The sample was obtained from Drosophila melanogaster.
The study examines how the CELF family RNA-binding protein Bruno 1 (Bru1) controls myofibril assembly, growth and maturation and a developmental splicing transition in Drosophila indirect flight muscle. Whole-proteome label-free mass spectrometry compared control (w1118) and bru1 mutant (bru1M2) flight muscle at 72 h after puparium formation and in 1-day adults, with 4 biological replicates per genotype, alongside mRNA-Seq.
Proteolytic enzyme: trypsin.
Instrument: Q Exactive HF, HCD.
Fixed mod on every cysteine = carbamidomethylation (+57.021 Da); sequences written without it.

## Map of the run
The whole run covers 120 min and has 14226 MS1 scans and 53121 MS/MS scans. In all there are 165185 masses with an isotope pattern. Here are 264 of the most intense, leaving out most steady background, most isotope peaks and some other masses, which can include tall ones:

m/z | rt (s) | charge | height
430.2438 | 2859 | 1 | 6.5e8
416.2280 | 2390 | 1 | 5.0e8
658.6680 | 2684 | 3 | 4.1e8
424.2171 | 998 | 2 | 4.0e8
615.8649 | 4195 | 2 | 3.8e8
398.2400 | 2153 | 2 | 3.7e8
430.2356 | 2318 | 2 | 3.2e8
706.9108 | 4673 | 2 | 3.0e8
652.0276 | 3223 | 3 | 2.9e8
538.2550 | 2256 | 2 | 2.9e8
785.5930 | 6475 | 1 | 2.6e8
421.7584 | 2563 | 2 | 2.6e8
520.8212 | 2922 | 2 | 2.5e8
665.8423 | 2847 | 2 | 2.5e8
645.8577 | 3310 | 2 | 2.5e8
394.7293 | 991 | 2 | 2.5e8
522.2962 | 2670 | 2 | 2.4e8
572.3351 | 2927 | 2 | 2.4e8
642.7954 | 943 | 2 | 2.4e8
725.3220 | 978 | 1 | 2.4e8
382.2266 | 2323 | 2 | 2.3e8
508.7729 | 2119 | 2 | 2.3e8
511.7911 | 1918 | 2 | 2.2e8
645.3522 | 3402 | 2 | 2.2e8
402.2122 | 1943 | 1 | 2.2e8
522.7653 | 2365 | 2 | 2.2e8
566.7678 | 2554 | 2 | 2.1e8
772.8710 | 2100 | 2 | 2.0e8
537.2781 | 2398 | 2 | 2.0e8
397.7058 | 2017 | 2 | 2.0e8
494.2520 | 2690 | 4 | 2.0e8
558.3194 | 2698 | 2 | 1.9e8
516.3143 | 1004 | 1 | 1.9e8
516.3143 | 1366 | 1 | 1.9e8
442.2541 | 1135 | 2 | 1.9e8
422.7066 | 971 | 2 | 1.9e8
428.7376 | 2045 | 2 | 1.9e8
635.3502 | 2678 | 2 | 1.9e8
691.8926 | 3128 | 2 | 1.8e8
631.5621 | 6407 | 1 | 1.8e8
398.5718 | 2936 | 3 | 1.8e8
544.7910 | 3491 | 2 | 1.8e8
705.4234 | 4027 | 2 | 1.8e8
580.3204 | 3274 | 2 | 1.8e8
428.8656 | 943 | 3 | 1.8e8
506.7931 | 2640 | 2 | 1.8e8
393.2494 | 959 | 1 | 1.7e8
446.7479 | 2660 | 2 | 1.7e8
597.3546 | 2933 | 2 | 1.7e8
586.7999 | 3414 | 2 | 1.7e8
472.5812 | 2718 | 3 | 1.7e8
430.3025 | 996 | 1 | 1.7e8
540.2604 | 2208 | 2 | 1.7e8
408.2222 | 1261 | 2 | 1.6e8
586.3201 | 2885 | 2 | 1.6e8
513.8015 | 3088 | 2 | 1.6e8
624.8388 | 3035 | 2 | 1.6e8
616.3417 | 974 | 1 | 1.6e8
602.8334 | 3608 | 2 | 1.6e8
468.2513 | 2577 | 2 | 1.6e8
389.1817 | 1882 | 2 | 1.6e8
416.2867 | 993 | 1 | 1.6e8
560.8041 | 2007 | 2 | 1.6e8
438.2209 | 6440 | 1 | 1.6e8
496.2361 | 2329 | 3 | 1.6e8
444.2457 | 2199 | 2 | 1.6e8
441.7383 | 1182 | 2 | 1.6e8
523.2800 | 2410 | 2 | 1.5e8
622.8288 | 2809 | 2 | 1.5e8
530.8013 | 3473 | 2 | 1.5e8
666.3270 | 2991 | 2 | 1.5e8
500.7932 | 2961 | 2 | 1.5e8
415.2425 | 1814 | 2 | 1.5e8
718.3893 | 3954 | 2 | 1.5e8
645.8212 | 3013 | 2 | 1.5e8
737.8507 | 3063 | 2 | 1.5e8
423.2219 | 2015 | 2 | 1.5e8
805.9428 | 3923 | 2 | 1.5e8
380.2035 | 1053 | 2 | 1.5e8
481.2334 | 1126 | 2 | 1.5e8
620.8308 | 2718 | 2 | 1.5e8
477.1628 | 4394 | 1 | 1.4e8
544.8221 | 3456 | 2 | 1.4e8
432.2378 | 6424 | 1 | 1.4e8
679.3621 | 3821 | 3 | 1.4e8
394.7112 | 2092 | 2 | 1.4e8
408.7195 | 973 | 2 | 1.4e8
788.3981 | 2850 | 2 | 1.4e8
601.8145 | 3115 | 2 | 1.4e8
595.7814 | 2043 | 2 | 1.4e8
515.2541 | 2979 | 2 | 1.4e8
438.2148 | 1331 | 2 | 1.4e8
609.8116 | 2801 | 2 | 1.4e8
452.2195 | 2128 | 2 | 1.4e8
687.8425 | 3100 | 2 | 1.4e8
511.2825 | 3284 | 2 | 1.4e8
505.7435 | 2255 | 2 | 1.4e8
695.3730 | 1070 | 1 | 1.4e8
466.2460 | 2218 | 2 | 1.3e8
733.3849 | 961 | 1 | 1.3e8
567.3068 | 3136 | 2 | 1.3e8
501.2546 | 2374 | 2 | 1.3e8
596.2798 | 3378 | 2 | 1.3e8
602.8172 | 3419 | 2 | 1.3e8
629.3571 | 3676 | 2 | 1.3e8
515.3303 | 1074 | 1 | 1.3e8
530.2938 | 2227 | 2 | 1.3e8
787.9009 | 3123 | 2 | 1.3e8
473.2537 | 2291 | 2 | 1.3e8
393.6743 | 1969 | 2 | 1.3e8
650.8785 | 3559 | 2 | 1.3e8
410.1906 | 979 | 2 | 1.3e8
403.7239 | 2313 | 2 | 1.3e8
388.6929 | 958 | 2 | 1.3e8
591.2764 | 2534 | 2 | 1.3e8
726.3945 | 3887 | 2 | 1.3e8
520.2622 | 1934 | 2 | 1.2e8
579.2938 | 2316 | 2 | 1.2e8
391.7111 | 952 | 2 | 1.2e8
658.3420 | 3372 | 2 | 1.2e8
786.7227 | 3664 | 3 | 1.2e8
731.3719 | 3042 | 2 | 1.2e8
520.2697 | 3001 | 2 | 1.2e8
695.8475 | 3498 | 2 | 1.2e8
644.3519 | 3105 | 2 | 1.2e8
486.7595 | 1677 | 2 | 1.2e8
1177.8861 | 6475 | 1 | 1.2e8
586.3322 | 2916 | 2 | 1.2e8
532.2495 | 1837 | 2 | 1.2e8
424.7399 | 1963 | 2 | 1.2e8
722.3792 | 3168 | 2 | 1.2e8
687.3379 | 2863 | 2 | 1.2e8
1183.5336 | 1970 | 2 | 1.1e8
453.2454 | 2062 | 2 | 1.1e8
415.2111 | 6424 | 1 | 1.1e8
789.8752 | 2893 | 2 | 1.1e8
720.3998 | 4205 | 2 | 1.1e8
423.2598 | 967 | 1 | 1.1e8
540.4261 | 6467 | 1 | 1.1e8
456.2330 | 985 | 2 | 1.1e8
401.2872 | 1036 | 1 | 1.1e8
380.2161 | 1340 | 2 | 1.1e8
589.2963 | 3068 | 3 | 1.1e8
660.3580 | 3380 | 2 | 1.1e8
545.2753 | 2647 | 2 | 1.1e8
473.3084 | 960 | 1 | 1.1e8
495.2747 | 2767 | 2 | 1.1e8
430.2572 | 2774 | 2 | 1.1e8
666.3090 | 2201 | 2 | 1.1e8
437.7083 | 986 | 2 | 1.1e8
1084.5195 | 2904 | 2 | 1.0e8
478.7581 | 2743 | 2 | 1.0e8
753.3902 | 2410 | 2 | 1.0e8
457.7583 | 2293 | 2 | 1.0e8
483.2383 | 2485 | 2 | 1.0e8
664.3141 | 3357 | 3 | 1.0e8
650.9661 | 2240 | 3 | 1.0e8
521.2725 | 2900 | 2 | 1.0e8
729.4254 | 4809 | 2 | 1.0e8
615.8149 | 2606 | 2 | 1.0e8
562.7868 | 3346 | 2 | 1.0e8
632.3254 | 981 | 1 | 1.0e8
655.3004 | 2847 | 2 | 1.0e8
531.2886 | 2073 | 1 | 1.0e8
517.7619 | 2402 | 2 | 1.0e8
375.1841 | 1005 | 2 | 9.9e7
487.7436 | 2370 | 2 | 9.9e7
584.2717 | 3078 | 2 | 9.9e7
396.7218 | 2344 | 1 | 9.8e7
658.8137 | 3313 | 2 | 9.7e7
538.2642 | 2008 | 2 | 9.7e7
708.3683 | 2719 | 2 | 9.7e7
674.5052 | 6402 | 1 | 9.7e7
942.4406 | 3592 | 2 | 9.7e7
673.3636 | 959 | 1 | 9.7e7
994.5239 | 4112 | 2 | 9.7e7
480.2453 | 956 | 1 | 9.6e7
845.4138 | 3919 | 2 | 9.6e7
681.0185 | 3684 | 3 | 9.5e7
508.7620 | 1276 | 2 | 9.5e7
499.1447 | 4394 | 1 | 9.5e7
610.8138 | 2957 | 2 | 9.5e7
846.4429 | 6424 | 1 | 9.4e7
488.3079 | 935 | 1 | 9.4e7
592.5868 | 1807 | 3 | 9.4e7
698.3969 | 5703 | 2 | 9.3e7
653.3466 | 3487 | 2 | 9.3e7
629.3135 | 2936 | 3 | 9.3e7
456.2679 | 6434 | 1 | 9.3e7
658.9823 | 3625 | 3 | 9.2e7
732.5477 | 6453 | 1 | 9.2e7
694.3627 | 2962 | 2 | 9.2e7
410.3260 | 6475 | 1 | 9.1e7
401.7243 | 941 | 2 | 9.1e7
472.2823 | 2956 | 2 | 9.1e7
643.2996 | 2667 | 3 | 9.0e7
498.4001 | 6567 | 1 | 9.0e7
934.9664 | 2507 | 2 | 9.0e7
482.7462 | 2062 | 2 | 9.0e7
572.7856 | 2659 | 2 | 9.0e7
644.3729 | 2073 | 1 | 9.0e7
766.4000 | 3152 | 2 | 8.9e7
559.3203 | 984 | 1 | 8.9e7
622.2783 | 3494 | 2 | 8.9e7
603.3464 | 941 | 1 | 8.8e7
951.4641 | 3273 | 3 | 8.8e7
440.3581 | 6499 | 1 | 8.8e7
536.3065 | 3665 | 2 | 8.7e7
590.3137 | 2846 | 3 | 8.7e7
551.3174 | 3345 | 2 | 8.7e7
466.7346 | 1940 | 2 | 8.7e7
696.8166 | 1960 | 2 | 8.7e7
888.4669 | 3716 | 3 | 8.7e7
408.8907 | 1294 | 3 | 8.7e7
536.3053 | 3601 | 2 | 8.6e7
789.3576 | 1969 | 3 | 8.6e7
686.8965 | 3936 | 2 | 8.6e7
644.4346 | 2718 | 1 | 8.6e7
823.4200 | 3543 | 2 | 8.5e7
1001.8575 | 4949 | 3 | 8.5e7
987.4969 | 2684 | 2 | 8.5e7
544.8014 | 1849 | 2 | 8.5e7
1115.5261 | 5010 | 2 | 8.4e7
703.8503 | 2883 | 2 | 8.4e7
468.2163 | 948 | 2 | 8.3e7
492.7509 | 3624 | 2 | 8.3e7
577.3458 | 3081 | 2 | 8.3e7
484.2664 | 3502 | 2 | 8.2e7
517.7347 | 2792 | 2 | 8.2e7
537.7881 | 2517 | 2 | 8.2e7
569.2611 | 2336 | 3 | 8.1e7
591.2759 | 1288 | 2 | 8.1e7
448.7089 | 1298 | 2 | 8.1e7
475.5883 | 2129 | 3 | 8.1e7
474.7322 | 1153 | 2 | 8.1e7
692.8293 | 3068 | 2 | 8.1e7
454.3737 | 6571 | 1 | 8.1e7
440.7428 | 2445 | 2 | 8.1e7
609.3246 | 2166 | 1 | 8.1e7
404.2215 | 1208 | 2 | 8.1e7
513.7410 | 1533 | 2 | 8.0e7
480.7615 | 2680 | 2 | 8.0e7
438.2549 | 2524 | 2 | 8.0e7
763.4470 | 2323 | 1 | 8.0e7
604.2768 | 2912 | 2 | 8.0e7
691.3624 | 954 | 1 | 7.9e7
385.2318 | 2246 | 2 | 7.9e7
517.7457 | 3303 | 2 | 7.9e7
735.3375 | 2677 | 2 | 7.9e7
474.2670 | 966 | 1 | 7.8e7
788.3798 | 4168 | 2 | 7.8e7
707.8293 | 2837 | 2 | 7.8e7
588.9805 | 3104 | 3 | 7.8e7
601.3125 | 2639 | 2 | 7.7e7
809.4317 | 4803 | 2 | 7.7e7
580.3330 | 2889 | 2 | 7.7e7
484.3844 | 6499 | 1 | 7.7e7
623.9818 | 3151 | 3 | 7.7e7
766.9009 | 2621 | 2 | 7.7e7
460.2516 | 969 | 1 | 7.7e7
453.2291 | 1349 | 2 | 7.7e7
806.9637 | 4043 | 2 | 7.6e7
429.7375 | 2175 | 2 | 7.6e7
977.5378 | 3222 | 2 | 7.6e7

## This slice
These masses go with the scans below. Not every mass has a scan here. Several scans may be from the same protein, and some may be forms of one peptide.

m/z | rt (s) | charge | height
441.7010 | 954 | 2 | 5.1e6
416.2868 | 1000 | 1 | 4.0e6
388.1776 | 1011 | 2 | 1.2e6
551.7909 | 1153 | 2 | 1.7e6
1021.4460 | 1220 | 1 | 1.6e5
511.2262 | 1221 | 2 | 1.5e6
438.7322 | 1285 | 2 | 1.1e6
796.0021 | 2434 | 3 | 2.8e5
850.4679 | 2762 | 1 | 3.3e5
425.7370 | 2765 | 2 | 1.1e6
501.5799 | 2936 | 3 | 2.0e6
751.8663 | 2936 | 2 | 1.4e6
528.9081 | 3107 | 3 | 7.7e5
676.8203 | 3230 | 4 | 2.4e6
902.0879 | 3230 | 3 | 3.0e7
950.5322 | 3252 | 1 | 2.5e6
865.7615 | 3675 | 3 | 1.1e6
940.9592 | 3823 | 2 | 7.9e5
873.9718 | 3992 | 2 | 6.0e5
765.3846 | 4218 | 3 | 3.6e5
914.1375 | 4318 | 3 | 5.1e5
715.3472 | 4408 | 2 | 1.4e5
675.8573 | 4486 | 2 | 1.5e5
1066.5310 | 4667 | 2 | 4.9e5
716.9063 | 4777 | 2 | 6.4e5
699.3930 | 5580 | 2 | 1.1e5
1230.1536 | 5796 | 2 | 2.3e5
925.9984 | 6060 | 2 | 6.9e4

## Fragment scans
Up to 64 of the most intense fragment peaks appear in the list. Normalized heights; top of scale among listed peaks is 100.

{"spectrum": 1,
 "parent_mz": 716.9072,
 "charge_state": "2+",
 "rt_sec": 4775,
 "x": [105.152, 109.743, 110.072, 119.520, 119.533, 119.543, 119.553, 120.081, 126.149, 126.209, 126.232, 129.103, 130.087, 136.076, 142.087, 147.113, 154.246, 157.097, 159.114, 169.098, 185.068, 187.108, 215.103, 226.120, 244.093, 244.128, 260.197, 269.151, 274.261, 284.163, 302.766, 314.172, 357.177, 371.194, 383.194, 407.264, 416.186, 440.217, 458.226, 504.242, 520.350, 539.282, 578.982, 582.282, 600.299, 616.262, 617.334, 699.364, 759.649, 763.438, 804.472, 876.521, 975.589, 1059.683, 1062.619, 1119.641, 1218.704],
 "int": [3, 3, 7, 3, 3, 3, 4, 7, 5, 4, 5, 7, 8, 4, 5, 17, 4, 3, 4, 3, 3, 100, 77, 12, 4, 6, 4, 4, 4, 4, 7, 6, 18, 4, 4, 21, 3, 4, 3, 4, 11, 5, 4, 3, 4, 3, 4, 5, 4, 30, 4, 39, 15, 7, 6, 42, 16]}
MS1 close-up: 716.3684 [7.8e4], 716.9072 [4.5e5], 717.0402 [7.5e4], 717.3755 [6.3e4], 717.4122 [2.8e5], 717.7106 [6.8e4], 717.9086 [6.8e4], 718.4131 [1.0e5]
Fragment matches: 120.08 (Imm-F) | 129.10 (y1-18) | 130.09 (y1-17) | 147.11 (y1) | 157.10 (int. VG) | 187.11 (a2) | 215.10 (b2) | 226.12 (int. VGS-18) | 244.09 (int. NE) | 244.13 (int. VGS) | 260.20 (y2) | 314.17 (b3) | 357.18 (int. INE) | 371.19 (b4) | 407.26 (y3) | 440.22 (b5-18) | 458.23 (b5) | 520.35 (y4) | 539.28 (b6-18) | 763.44 (y6) | 876.52 (y7) | 975.59 (y8) | 1062.62 (y9) | 1119.64 (y10) | 1218.70 (y11)
Candidate: DVVGSVINEIFIK - 99%
Protein: Calpain-A (CalpA, Q11002)

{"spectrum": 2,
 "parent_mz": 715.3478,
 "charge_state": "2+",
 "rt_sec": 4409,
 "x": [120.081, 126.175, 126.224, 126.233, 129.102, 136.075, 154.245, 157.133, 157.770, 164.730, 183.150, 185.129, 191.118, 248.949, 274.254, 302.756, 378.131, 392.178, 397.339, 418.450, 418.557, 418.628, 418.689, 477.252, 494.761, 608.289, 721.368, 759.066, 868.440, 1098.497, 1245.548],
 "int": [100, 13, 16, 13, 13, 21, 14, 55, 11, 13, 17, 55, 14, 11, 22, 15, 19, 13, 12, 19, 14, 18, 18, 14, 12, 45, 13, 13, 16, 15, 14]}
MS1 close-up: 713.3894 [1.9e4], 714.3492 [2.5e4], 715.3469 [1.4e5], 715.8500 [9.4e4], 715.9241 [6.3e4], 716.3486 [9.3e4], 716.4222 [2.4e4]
Fragment matches: 120.08 (Imm-F) | 129.10 (y1-18) | 157.13 (a2) | 185.13 (b2) | 378.13 (int. FDD) | 477.25 (y4) | 608.29 (y5) | 721.37 (y6) | 868.44 (y7) | 1098.50 (y9) | 1245.55 (y10)
Candidate: IAFDDFIMCAVK - 99%
Protein: Calpain-A (CalpA, Q11002)

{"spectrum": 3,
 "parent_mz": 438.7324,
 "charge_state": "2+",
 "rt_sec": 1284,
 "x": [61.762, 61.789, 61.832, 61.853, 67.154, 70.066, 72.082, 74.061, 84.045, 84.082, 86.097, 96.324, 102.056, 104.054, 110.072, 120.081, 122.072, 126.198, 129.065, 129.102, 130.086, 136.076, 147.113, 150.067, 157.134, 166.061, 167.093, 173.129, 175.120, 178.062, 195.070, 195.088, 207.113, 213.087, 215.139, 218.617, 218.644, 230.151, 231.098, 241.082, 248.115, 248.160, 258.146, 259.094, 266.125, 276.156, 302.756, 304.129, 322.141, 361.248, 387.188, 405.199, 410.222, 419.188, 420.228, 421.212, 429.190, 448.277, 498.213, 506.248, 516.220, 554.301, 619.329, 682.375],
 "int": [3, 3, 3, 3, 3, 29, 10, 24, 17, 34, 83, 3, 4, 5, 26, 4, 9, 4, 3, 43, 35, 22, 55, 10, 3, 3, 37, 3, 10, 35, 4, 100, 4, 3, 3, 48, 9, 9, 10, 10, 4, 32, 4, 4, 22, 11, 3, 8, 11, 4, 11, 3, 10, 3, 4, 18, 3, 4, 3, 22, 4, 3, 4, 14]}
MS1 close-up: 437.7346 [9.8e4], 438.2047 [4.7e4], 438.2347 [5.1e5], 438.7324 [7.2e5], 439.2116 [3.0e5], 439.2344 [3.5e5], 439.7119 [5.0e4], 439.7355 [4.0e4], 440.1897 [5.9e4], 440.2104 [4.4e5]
Fragment matches: 74.06 (Imm-T) | 84.08 (Imm-K-17) | 86.10 (Imm-L/I) | 110.07 (Imm-H) | 129.10 (y1-18) | 130.09 (y1-17) | 136.08 (Imm-Y) | 147.11 (y1) | 167.09 (a2) | 195.09 (b2) | 215.14 (int. IT) | 230.15 (y2-18) | 248.12 (b3-18) | 248.16 (y2) | 266.13 (b3) | 304.13 (int. AYS-18) | 322.14 (int. AYS) | 361.25 (y3) | 410.22 (y7(2+)) | 429.19 (b4) | 448.28 (y4) | 498.21 (b5-18) | 516.22 (b5) | 682.38 (y6)
Candidate: GHAYSITK - 99%
Protein: Calpain-A (CalpA, Q11002) (or a close relative)

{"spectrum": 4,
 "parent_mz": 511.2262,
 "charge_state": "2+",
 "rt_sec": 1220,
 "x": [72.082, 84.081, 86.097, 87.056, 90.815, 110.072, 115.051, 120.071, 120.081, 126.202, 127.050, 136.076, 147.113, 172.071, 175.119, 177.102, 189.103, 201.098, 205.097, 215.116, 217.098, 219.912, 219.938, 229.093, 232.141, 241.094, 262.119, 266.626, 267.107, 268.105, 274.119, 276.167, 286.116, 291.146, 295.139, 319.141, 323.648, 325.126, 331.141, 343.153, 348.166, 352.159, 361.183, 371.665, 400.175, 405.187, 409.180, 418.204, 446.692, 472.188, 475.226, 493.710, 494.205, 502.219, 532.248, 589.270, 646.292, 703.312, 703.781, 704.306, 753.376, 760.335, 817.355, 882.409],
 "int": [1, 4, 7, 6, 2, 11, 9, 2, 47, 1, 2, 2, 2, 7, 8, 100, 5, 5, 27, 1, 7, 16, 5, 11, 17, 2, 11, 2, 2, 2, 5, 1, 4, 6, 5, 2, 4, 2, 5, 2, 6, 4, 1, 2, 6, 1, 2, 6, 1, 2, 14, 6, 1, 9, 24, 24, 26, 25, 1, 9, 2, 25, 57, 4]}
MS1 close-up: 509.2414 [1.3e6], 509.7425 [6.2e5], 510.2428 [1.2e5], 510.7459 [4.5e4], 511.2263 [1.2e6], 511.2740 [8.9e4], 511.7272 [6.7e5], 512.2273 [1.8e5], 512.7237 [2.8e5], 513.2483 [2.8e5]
Fragment matches: 87.06 (int. GG-28) | 115.05 (int. GG) | 120.08 (Imm-F) | 172.07 (int. GGG) | 175.12 (y1) | 177.10 (a2) | 205.10 (b2) | 215.12 (y2-17) | 229.09 (int. GGGG) | 232.14 (y2) | 262.12 (b3) | 266.63 (y6(2+)) | 291.15 (a4) | 295.14 (y7(2+)) | 319.14 (b4) | 323.65 (y8(2+)) | 343.15 (y9-18(2+)) | 352.16 (y9(2+)) | 361.18 (y3) | 371.67 (y10-18(2+)) | 400.18 (y11-18(2+)) | 409.18 (y11(2+)) | 418.20 (y4) | 475.23 (y5) | 502.22 (p-18(2+)) | 532.25 (y6) | 589.27 (y7) | 646.29 (y8) | 703.31 (y9) | 760.34 (y10) | 817.36 (y11)
Candidate: GFGGGGGGGGEGR - 99%
Protein: ATP-dependent RNA helicase p62 (Rm62, P19109)

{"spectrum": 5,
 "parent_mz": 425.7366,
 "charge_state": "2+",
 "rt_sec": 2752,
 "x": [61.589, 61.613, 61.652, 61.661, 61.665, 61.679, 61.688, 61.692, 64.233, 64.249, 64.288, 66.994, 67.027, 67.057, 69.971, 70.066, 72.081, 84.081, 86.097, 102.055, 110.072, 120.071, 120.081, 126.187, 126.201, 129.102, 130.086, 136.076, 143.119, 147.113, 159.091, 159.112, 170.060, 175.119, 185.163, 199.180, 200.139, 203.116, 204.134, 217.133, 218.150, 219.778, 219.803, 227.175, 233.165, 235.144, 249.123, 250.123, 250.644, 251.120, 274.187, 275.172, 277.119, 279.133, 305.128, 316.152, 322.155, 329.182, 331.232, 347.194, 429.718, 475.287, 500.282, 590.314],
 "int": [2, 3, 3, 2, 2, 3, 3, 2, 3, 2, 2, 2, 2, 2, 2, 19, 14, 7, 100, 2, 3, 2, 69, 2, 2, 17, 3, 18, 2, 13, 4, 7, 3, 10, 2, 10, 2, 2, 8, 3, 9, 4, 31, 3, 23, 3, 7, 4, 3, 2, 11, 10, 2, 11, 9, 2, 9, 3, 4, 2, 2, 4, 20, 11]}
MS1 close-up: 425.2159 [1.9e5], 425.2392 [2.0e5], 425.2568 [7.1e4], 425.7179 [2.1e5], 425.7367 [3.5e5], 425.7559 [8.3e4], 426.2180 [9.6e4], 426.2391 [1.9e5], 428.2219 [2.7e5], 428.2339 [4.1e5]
Fragment matches: 84.08 (Imm-K-17) | 86.10 (Imm-L/I) | 120.08 (Imm-F) | 129.10 (y1-18) | 130.09 (y1-17) | 147.11 (y1) | 204.13 (y2) | 233.17 (a2) | 275.17 (y3) | 316.15 (int. DSI) | 329.18 (int. SIAG) | 475.29 (y5) | 590.31 (y6)
Candidate: LFDSIAGK - 98%
Protein: Calpain-A (CalpA, Q11002)

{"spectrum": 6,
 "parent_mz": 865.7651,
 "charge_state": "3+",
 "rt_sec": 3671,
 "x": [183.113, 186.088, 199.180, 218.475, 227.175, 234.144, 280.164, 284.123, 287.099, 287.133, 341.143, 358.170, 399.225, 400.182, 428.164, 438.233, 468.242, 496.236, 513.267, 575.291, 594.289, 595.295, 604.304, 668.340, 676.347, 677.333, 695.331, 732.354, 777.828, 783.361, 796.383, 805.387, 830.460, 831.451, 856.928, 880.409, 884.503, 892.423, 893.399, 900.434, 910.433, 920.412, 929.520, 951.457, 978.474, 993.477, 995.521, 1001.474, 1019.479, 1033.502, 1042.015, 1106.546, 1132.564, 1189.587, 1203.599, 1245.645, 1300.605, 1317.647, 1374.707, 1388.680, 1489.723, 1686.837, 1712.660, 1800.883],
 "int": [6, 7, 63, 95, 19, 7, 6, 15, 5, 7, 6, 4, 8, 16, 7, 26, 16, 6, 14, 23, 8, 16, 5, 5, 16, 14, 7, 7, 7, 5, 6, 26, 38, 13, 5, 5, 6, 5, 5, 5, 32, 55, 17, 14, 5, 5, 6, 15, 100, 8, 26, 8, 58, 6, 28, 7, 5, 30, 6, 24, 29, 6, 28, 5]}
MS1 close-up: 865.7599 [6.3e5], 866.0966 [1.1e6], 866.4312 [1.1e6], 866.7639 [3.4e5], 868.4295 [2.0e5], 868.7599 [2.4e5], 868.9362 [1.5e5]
Fragment matches: 186.09 (int. AN) | 199.18 (a2) | 227.18 (b2) | 234.14 (y2) | 284.12 (int. PAD) | 287.10 (int. GDN) | 287.13 (int. TAN) | 341.14 (int. PADG) | 358.17 (int. TANA) | 399.23 (b4) | 400.18 (int. IGDN) | 438.23 (y4) | 496.24 (b5-17) | 513.27 (b5) | 575.29 (y5) | 676.35 (y6) | 796.38 (b8) | 805.39 (y7) | 892.42 (b10-18) | 893.40 (b10-17) | 900.43 (y18(2+)) | 910.43 (b10) | 920.41 (y8) | 993.48 (y20(2+)) | 1001.47 (y9-18) | 1019.48 (y9) | 1033.50 (y21-17(2+)) | 1042.02 (y21(2+)) | 1106.55 (b12) | 1132.56 (y10) | 1189.59 (b13-18) | 1203.60 (y11) | 1300.61 (y12-17) | 1317.65 (y12) | 1388.68 (y13) | 1489.72 (y14)
Candidate: LIGDNPADGGPVTANAIVDETHGFSK - 99%
Protein: Calpain-A (CalpA, Q11002)

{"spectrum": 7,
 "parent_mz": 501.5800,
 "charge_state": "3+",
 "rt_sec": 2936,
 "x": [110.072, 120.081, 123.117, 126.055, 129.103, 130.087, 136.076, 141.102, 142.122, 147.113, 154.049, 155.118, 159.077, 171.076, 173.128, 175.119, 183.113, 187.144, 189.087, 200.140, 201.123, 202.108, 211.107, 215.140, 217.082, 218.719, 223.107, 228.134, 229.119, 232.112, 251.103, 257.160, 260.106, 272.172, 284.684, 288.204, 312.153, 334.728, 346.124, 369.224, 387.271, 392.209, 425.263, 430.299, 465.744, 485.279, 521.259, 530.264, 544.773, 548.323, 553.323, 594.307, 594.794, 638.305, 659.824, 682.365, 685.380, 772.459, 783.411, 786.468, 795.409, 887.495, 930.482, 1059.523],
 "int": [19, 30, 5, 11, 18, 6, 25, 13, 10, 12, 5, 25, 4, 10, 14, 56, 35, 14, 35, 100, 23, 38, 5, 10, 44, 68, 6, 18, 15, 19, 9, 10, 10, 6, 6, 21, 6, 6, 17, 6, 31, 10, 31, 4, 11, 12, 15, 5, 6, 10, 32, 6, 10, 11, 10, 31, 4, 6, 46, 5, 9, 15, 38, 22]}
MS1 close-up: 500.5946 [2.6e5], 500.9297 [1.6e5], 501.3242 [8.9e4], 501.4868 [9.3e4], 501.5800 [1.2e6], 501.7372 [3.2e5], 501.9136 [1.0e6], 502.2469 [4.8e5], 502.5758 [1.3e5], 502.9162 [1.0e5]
Fragment matches: 110.07 (Imm-H) | 120.08 (Imm-F) | 173.13 (int. LS-28) | 175.12 (y1) | 183.11 (int. LS-18) | 189.09 (int. SE-28) | 200.14 (a2) | 201.12 (int. LS) | 211.11 (b2-17) | 217.08 (int. SE) | 228.13 (b2) | 288.20 (y2) | 346.12 (int. SEE) | 392.21 (y6(2+)) | 425.26 (y3) | 465.74 (y7(2+)) | 521.26 (y8-18(2+)) | 530.26 (y8(2+)) | 553.32 (y4) | 638.31 (y10(2+)) | 682.37 (y5) | 783.41 (y6) | 930.48 (y7) | 1059.52 (y8)
Candidate: NLSEEFTEQHLR - 99%
Protein: LD36772p (Dmel\CG4612, Q9W158)

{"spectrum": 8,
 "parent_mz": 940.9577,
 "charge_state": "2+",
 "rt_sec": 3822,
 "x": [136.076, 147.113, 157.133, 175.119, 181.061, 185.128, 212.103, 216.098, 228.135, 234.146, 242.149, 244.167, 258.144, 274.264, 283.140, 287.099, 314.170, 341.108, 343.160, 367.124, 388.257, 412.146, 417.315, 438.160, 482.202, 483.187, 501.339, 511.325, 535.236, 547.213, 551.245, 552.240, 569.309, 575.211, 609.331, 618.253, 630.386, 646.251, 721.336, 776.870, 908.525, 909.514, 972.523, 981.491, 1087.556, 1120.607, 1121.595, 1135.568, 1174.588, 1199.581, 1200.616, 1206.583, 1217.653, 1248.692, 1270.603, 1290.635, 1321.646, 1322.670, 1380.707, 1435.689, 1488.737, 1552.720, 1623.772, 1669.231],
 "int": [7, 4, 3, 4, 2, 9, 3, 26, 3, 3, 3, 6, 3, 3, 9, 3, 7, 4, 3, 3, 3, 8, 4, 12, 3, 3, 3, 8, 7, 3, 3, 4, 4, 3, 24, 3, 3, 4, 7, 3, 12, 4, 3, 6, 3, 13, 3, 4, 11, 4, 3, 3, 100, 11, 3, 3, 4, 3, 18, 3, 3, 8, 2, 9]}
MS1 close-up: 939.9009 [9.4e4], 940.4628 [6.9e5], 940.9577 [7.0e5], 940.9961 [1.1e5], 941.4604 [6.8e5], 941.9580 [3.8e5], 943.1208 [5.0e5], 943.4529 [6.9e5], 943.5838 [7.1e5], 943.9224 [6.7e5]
Fragment matches: 147.11 (y1) | 157.13 (a2) | 185.13 (b2) | 258.14 (y2-17) | 314.17 (b3) | 388.26 (y3) | 501.34 (y4) | 630.39 (y5) | 972.52 (y8) | 1087.56 (y9) | 1174.59 (y10) | 1321.65 (y11) | 1435.69 (y12)
Candidate: LAEMNFSDDQVELLQK with an M+1 precursor - 85%
Protein: SET and MYND domain containing, arthropod-specific, member 6 (SmydA-6, A1ZAP0)

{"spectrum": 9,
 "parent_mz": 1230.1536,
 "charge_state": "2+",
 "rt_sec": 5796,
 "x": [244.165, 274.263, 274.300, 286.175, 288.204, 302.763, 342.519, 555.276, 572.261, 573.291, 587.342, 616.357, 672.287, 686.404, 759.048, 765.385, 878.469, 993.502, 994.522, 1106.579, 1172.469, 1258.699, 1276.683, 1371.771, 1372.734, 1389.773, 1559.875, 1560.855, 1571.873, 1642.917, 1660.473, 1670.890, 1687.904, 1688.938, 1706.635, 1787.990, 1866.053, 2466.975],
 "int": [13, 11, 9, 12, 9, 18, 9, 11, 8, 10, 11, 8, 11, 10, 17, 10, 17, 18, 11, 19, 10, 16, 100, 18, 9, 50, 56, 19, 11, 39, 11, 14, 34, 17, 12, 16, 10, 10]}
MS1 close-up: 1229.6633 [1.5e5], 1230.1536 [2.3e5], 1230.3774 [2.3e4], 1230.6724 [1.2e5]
Fragment matches: 288.20 (y2) | 672.29 (b7) | 765.39 (y6) | 878.47 (y7) | 993.50 (y8) | 1106.58 (y9) | 1276.68 (y11) | 1371.77 (y12-18) | 1372.73 (y12-17) | 1389.77 (y12) | 1559.88 (y14) | 1670.89 (y15-17)
Candidate: GAADEDLVQGLLGILDINAYEIR with an M+1 precursor - 85%
Protein: SET and MYND domain containing, arthropod-specific, member 6 (SmydA-6, A1ZAP0)

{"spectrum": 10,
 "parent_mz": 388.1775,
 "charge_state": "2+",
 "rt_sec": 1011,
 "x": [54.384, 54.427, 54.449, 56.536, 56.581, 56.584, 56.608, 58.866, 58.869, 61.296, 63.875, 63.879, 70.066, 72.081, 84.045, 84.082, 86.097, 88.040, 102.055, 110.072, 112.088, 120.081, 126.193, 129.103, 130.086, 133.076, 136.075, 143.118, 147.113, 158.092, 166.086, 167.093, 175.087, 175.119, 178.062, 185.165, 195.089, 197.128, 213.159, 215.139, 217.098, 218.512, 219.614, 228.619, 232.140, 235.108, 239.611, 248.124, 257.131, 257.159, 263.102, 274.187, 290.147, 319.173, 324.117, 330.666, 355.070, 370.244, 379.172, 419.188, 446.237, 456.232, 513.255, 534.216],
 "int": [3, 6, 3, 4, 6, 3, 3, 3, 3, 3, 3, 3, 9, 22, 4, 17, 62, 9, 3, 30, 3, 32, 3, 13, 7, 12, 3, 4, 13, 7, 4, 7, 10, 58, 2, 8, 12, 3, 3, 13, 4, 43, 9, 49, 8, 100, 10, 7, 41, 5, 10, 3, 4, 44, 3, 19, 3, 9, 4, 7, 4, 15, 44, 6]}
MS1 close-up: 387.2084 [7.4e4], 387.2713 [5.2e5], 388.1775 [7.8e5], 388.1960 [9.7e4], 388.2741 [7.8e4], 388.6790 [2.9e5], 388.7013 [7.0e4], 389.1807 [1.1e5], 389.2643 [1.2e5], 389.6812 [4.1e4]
Fragment matches: 88.04 (a1) | 110.07 (Imm-H) | 112.09 (Imm-R-17) | 120.08 (Imm-F) | 158.09 (y1-17) | 167.09 (int. GH-28) | 175.12 (y1) | 195.09 (int. GH) | 219.61 (y4-18(2+)) | 228.62 (y4(2+)) | 232.14 (y2) | 235.11 (a2) | 248.12 (y5-18(2+)) | 257.13 (y5(2+)) | 263.10 (b2) | 319.17 (y3) | 330.67 (y6(2+)) | 379.17 (p-18(2+)) | 456.23 (y4) | 513.26 (y5)
Candidate: DFGHSGR - 99%
Protein: ATP-dependent RNA helicase p62 (Rm62, P19109)

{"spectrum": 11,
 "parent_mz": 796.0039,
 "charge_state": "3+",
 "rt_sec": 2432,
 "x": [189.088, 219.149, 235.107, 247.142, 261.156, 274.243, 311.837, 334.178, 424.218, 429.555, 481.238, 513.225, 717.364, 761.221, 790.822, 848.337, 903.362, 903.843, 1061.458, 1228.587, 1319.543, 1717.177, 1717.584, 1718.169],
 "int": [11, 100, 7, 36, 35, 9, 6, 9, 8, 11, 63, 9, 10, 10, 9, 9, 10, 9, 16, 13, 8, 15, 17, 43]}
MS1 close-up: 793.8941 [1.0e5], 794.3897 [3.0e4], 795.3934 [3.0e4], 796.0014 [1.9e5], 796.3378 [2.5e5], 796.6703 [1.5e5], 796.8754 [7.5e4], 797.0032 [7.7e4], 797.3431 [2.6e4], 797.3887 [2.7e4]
Fragment matches: 219.15 (a2) | 235.11 (int. FS) | 247.14 (b2) | 261.16 (y3) | 334.18 (b3) | 424.22 (y4) | 481.24 (y5) | 717.36 (y7) | 790.82 (y14(2+)) | 903.84 (b15(2+)) | 1061.46 (y10) | 1319.54 (y12)
Candidate: VFSETQNNM(ox)EENDDHVGYGGK - 99%
Protein: Calpain-A (CalpA, Q11002)

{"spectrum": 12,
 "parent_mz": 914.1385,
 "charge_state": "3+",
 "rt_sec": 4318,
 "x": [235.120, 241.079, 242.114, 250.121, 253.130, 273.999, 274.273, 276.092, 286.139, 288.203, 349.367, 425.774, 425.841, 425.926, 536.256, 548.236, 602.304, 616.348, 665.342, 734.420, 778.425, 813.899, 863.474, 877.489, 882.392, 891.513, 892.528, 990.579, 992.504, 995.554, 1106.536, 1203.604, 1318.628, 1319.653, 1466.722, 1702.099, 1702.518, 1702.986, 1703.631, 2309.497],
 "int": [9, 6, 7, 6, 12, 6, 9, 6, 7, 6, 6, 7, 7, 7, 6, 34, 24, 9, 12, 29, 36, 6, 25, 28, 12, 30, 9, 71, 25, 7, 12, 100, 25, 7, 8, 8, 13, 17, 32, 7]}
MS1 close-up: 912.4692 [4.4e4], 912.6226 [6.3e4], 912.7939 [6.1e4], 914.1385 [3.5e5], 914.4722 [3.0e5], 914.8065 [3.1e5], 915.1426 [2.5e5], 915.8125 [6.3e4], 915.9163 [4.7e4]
Fragment matches: 286.14 (int. PST) | 288.20 (y2) | 548.24 (int. PSTFD) | 602.30 (y10(2+)) | 665.34 (b6) | 734.42 (y6) | 778.43 (b7) | 891.51 (b8) | 990.58 (b9) | 992.50 (y8) | 1203.60 (y10) | 1318.63 (y11)
Candidate: LPPGHYLIVPSTFDPNEEGEFIIR - 90%
Protein: Calpain-A (CalpA, Q11002) (or a close relative)

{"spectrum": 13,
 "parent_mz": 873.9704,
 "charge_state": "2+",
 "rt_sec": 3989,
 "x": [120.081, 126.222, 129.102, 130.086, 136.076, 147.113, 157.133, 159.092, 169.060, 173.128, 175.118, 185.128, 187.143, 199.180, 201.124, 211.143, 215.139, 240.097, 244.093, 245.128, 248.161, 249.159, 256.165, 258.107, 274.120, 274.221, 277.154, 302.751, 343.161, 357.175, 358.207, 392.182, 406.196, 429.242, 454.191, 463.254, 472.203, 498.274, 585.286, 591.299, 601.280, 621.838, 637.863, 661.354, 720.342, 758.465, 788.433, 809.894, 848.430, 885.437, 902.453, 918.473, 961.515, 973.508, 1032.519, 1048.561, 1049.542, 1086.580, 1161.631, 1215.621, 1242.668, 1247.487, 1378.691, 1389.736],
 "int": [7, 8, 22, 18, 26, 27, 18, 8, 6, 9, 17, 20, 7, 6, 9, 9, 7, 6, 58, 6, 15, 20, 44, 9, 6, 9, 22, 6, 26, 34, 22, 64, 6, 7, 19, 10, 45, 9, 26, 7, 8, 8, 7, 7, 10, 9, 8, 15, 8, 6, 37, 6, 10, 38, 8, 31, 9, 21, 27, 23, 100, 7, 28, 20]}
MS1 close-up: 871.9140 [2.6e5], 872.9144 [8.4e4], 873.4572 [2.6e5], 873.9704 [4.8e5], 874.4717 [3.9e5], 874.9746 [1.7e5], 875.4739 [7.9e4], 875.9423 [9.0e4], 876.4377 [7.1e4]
Fragment matches: 136.08 (Imm-Y) | 157.13 (a2) | 175.12 (y1) | 185.13 (b2) | 256.17 (b3) | 406.20 (int. LYE) | 661.35 (b6) | 788.43 (y7) | 885.44 (y8-17) | 902.45 (y8) | 973.51 (y9) | 1086.58 (y10) | 1215.62 (y11) | 1378.69 (y12)
Candidate: AIALYELANTQAELAR - 99%
Protein: SET and MYND domain containing, arthropod-specific, member 6 (SmydA-6, A1ZAP0)

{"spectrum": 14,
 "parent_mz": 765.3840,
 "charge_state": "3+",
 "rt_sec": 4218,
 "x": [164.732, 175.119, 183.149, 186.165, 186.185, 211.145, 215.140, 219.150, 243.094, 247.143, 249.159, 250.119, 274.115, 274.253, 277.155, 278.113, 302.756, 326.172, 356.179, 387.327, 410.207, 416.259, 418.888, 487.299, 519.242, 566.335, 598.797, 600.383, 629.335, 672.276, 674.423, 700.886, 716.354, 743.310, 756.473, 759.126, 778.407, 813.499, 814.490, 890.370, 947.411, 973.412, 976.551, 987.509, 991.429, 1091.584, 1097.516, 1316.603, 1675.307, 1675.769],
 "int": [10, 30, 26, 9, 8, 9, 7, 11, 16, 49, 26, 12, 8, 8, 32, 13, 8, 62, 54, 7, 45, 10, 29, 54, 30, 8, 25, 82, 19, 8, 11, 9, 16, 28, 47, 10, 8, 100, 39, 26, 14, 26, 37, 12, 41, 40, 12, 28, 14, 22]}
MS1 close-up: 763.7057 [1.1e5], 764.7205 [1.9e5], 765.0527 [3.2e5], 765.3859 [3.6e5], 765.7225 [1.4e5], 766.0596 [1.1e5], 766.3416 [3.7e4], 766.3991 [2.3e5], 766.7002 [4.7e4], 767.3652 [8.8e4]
Fragment matches: 175.12 (y1) | 183.15 (int. PL-28) | 211.15 (int. PL) | 250.12 (a2) | 278.11 (b2) | 326.17 (int. PLD) | 416.26 (y3) | 487.30 (y4) | 600.38 (y5) | 672.28 (b5) | 743.31 (b6) | 756.47 (y7) | 813.50 (y8) | 890.37 (b7) | 973.41 (b8-18) | 976.55 (y9) | 991.43 (b8) | 1091.58 (y10) | 1316.60 (b11)
Candidate: NYQEHAFTPLDYGGVLAQLR with an M+2 precursor - 99%
Protein: SET and MYND domain containing, arthropod-specific, member 6 (SmydA-6, A1ZAP0)

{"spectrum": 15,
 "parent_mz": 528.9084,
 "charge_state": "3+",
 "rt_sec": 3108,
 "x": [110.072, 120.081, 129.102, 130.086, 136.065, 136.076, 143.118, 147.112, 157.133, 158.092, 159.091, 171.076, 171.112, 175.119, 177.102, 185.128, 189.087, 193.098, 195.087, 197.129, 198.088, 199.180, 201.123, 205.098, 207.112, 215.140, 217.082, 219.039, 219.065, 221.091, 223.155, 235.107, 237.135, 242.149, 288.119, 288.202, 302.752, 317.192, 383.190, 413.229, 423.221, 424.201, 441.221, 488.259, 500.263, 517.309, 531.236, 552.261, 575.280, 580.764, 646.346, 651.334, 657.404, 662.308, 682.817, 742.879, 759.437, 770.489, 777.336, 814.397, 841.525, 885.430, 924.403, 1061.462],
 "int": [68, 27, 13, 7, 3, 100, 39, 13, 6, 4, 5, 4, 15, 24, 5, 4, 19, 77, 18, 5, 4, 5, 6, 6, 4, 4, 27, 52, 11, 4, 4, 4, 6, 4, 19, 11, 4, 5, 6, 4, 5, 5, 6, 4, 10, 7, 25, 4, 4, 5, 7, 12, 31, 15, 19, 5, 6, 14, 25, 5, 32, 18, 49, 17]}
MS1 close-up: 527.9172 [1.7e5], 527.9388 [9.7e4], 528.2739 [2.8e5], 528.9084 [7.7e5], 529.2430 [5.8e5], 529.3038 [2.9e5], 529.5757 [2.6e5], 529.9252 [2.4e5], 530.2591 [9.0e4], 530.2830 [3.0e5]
Fragment matches: 110.07 (Imm-H) | 120.08 (Imm-F) | 136.08 (Imm-Y) | 158.09 (y1-17) | 175.12 (y1) | 177.10 (int. GF-28) | 193.10 (a2) | 205.10 (int. GF) | 221.09 (b2) | 237.14 (int. VH) | 317.19 (y3) | 441.22 (int. GFVH) | 531.24 (y9(2+)) | 575.28 (y5) | 580.76 (y10(2+)) | 662.31 (y6) | 682.82 (y12(2+)) | 777.34 (y7) | 924.40 (y8) | 1061.46 (y9)
Candidate: GYGFVHFDSEEAAR - 99%
Protein: LD36772p (Dmel\CG4612, Q9W158)
Probable co-eluting peptide: SEALQQILR (2+), giving 217.08 (b2) | 288.12 (b3) | 288.20 (y2) | 657.40 (y5) | 770.49 (y6) | 841.53 (y7)

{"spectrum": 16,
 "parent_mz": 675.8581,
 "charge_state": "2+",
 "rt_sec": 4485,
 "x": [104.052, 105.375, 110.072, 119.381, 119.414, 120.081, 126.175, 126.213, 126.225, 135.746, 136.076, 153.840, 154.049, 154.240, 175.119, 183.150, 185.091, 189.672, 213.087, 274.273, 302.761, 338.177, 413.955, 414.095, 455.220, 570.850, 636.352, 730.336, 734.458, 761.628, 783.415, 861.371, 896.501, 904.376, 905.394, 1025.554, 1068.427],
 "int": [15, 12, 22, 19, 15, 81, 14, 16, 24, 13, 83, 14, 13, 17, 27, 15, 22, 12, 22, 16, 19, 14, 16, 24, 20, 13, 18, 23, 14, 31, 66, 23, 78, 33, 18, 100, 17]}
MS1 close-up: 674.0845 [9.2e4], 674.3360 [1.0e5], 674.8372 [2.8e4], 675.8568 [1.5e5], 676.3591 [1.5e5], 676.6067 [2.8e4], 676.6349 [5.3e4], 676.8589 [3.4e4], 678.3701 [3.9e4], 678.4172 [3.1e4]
Fragment matches: 120.08 (Imm-F) | 136.08 (Imm-Y) | 175.12 (y1) | 185.09 (a2) | 213.09 (b2) | 338.18 (y2) | 455.22 (b4) | 636.35 (y5) | 783.42 (y6) | 896.50 (y7) | 1025.55 (y8)
Candidate: DPIELFNALYR - 99%
Protein: Receptor mediated endocytosis 8, isoform A (Rme-8, A1Z7S0)

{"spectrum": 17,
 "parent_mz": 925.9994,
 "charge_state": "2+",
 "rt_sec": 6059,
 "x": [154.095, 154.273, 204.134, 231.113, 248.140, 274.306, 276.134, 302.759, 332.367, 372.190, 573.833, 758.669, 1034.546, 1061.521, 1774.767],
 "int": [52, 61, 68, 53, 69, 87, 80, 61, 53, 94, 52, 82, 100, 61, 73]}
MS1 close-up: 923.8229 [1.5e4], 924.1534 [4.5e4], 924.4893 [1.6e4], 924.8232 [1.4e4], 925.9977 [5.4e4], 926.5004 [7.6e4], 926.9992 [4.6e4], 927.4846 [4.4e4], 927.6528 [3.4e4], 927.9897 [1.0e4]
Fragment matches: 204.13 (y2) | 248.14 (a2) | 276.13 (b2) | 372.19 (b3-17) | 1034.55 (y9) | 1061.52 (b9-18)
Candidate: QFLSDLLDFVVEQIGK - 60%
Protein: Receptor mediated endocytosis 8, isoform A (Rme-8, A1Z7S0), if the peptide is right

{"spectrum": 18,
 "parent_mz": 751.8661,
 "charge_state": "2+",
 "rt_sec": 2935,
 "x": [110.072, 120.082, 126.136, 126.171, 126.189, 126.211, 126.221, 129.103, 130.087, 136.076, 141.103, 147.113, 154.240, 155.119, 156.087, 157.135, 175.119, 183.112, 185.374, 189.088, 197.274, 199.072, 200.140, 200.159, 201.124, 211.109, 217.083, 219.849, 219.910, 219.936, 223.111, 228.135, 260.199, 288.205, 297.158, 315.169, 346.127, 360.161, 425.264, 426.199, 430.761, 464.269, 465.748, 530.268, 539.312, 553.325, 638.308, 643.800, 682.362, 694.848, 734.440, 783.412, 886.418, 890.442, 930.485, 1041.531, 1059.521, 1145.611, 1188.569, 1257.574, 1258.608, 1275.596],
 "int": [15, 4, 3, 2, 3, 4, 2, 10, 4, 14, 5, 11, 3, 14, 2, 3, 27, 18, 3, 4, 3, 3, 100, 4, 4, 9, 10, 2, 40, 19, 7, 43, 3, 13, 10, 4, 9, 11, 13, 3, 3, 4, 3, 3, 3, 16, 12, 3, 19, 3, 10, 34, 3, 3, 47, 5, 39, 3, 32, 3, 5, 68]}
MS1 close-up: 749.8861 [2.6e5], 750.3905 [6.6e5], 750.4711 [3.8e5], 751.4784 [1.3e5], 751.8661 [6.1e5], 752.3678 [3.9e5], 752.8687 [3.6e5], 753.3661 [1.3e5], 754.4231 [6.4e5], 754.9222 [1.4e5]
The same neutral mass as scan 7, at another charge and at about the same time. Shared peaks include scan 7's y4, y5, y6, y7, y7(2+), y8, y8(2+) and y10(2+).
Fragment matches: 110.07 (Imm-H) | 120.08 (Imm-F) | 175.12 (y1) | 183.11 (int. LS-18) | 189.09 (int. SE-28) | 199.07 (int. SE-18) | 200.14 (a2) | 201.12 (int. LS) | 211.11 (b2-17) | 217.08 (int. SE) | 228.14 (b2) | 288.21 (y2) | 297.16 (b3-18) | 315.17 (b3) | 346.13 (int. SEE) | 425.26 (y3) | 426.20 (b4-18) | 465.75 (y7(2+)) | 530.27 (y8(2+)) | 553.33 (y4) | 638.31 (y10(2+)) | 682.36 (y5) | 694.85 (y11(2+)) | 783.41 (y6) | 930.49 (y7) | 1041.53 (y8-18) | 1059.52 (y8) | 1188.57 (y9) | 1257.57 (y10-18) | 1275.60 (y10)
Candidate: NLSEEFTEQHLR - 99%
Protein: LD36772p (Dmel\CG4612, Q9W158)

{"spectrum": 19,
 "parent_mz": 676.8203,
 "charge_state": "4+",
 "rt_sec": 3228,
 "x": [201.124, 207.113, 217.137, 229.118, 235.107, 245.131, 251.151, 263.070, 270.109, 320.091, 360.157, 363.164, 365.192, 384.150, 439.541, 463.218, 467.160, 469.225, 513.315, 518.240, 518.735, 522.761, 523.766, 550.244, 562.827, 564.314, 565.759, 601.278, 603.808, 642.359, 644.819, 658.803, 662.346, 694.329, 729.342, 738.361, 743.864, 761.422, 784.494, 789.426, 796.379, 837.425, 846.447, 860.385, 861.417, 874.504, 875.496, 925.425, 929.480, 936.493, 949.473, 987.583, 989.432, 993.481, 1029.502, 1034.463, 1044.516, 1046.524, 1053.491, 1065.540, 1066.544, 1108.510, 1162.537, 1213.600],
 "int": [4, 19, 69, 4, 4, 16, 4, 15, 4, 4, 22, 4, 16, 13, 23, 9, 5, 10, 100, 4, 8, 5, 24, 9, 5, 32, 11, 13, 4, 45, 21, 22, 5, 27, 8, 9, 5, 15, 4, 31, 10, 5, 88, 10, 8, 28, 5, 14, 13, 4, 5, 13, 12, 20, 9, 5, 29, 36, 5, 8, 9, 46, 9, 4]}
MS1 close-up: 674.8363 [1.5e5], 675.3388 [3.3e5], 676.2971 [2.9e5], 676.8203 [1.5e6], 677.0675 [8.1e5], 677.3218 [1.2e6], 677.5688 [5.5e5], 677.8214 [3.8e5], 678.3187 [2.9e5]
Fragment matches: 320.09 (int. DM(ox)G) | 467.16 (int. DM(ox)GF) | 513.32 (y4) | 642.36 (y5) | 789.43 (y6) | 846.45 (y7) | 929.48 (y8-64) | 993.48 (y8) | 1044.52 (y9-64) | 1108.51 (y9)
Candidate: CTYLVLDEADRM(ox)LDM(ox)GFEPQIR - 90%
Protein: ATP-dependent RNA helicase p62 (Rm62, P19109)

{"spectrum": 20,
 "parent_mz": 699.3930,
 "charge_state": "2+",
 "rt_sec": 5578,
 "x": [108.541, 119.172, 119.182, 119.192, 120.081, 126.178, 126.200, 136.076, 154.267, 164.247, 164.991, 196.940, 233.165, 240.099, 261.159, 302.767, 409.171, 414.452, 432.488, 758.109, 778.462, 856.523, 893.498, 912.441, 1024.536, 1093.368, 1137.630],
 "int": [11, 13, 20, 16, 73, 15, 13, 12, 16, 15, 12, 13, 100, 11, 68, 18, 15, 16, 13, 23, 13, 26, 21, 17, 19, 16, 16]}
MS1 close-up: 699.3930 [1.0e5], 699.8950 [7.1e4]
Fragment matches: 120.08 (Imm-F) | 136.08 (Imm-Y) | 233.17 (a2) | 261.16 (b2) | 778.46 (y6) | 893.50 (y7) | 1024.54 (y8) | 1137.63 (y9)
Candidate: LFIMDLLEYLK - 90%
Protein: Receptor mediated endocytosis 8, isoform A (Rme-8, A1Z7S0)

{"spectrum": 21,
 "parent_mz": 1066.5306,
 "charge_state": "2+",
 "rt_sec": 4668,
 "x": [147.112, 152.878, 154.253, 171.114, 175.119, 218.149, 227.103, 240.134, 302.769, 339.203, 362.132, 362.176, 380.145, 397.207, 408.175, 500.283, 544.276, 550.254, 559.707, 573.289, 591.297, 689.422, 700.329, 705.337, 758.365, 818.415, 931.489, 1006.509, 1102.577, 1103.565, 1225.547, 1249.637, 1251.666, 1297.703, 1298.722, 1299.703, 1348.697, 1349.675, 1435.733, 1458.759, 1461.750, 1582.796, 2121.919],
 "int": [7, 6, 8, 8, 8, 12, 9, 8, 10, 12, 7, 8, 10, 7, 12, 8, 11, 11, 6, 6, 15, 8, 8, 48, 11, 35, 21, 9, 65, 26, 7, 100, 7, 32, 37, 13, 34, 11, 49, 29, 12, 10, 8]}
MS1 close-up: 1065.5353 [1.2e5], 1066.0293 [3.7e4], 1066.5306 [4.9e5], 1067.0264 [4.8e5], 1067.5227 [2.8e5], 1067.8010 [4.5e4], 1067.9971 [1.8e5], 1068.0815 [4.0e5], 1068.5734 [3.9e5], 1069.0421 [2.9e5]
Fragment matches: 147.11 (y1) | 171.11 (b2) | 218.15 (y2) | 362.13 (int. YDT-18) | 380.15 (int. YDT) | 550.25 (b5) | 591.30 (y5) | 705.34 (y6) | 818.42 (y7) | 931.49 (y8) | 1102.58 (y10) | 1249.64 (y11) | 1348.70 (y12) | 1435.73 (y13) | 1582.80 (y14)
Candidate: AVYDTFSVFGNILNCNVAK - 99%
Protein: LD36772p (Dmel\CG4612, Q9W158)

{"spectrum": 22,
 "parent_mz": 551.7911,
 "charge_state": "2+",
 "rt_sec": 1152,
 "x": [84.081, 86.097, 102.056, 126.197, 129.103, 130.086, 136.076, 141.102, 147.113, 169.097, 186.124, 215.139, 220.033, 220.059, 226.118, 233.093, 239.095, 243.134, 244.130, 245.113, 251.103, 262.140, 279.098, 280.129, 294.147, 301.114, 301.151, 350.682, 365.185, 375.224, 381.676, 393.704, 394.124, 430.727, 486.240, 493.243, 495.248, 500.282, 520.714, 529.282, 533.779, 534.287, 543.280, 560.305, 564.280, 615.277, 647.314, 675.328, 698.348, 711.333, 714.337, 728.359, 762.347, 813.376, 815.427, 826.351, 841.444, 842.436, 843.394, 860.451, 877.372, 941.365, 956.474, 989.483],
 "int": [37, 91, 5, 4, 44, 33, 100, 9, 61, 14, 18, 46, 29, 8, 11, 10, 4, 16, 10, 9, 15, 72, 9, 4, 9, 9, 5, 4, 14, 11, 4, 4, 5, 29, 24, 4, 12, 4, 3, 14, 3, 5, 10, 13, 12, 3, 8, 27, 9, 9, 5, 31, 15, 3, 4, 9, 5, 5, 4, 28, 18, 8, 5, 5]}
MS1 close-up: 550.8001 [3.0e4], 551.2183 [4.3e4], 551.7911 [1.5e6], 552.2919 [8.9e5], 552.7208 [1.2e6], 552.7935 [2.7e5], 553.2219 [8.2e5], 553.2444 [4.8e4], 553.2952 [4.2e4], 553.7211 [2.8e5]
Fragment matches: 84.08 (Imm-K-17) | 86.10 (Imm-L/I) | 102.06 (Imm-E) | 129.10 (y1-18) | 130.09 (y1-17) | 147.11 (y1) | 215.14 (a2) | 243.13 (b2) | 375.22 (y3) | 430.73 (y7(2+)) | 486.24 (y8-18(2+)) | 495.25 (y8(2+)) | 543.28 (p-17(2+)) | 711.33 (b6-17) | 728.36 (b6) | 826.35 (b7-17) | 842.44 (y7-18) | 843.39 (b7) | 860.45 (y7) | 956.47 (b8) | 989.48 (y8)
Candidate: LEEREADLK - 99%
Protein: JNK-interacting protein 3 (syd, Q9GQF1)
Probable co-eluting peptide: YDDM(ox)AQAM(ox)K (2+), giving 279.10 (b2) | 294.15 (y2) | 365.19 (y3) | 394.12 (b3) | 493.24 (y4) | 564.28 (y5) | 941.37 (y8)

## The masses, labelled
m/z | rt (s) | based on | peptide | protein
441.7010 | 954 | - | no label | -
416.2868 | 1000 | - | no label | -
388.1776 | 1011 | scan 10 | DFGHSGR | Rm62
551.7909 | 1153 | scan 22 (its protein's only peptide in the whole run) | LEEREADLK | syd (rests on one peptide)
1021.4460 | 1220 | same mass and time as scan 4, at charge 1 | GFGGGGGGGGEGR | Rm62
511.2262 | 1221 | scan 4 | GFGGGGGGGGEGR | Rm62
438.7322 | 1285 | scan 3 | GHAYSITK | CalpA (or a close relative)
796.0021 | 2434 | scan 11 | VFSETQNNM(ox)EENDDHVGYGGK | CalpA
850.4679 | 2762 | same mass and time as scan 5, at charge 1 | LFDSIAGK | CalpA
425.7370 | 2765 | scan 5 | LFDSIAGK | CalpA
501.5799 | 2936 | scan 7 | NLSEEFTEQHLR | LD36772p (Q9W158)
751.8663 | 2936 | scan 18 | NLSEEFTEQHLR | LD36772p (Q9W158)
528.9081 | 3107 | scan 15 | GYGFVHFDSEEAAR | LD36772p (Q9W158)
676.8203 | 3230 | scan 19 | CTYLVLDEADRM(ox)LDM(ox)GFEPQIR | Rm62
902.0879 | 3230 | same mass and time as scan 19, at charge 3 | CTYLVLDEADRM(ox)LDM(ox)GFEPQIR | Rm62
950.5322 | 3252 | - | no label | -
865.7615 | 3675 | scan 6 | LIGDNPADGGPVTANAIVDETHGFSK | CalpA
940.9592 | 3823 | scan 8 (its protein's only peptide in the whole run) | LAEMNFSDDQVELLQK with an M+1 precursor | SmydA-6 (rests on one peptide)
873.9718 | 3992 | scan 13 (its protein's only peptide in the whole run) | AIALYELANTQAELAR | SmydA-6 (rests on one peptide)
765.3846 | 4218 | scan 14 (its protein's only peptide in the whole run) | NYQEHAFTPLDYGGVLAQLR with an M+2 precursor | SmydA-6 (rests on one peptide)
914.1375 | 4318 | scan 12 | LPPGHYLIVPSTFDPNEEGEFIIR | CalpA (or a close relative)
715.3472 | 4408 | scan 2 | IAFDDFIMCAVK | CalpA
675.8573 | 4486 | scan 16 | DPIELFNALYR | Rme-8
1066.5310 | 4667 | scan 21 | AVYDTFSVFGNILNCNVAK | LD36772p (Q9W158)
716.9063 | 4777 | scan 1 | DVVGSVINEIFIK | CalpA
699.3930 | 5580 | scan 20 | LFIMDLLEYLK | Rme-8
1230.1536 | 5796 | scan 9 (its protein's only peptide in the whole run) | GAADEDLVQGLLGILDINAYEIR with an M+1 precursor | SmydA-6 (rests on one peptide)
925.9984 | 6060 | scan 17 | QFLSDLLDFVVEQIGK (uncertain) | Rme-8, if the peptide is right

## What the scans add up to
- Scans 1, 2, 3, 5, 6, 11 and 12: 7 peptides of Calpain-A (CalpA, Q11002). These scans cover residues 29-41, 298-305, 520-564, 588-595, 676-701 and 784-795 of its 828 residues. 2 of the peptides could also come from a close relative.
- Scans 4, 10 and 19: 3 peptides of ATP-dependent RNA helicase p62 (Rm62, P19109). These scans cover residues 151-157, 429-450 and 702-714 of its 719 residues.
- Scans 7, 15, 18 and 21: 3 peptides of LD36772p (Dmel\CG4612, Q9W158). These scans cover residues 128-146, 154-167 and 209-220 of its 307 residues.
- Scans 8, 9, 13 and 14: 4 peptides of SET and MYND domain containing, arthropod-specific, member 6 (SmydA-6, A1ZAP0). These scans cover residues 87-102, 148-190 and 412-427 of its 498 residues.
- Scans 16 and 20: 2 peptides of Receptor mediated endocytosis 8, isoform A (Rme-8, A1Z7S0). These scans cover residues 844-854 and 1805-1815 of its 2408 residues. Scan 17 may belong here too.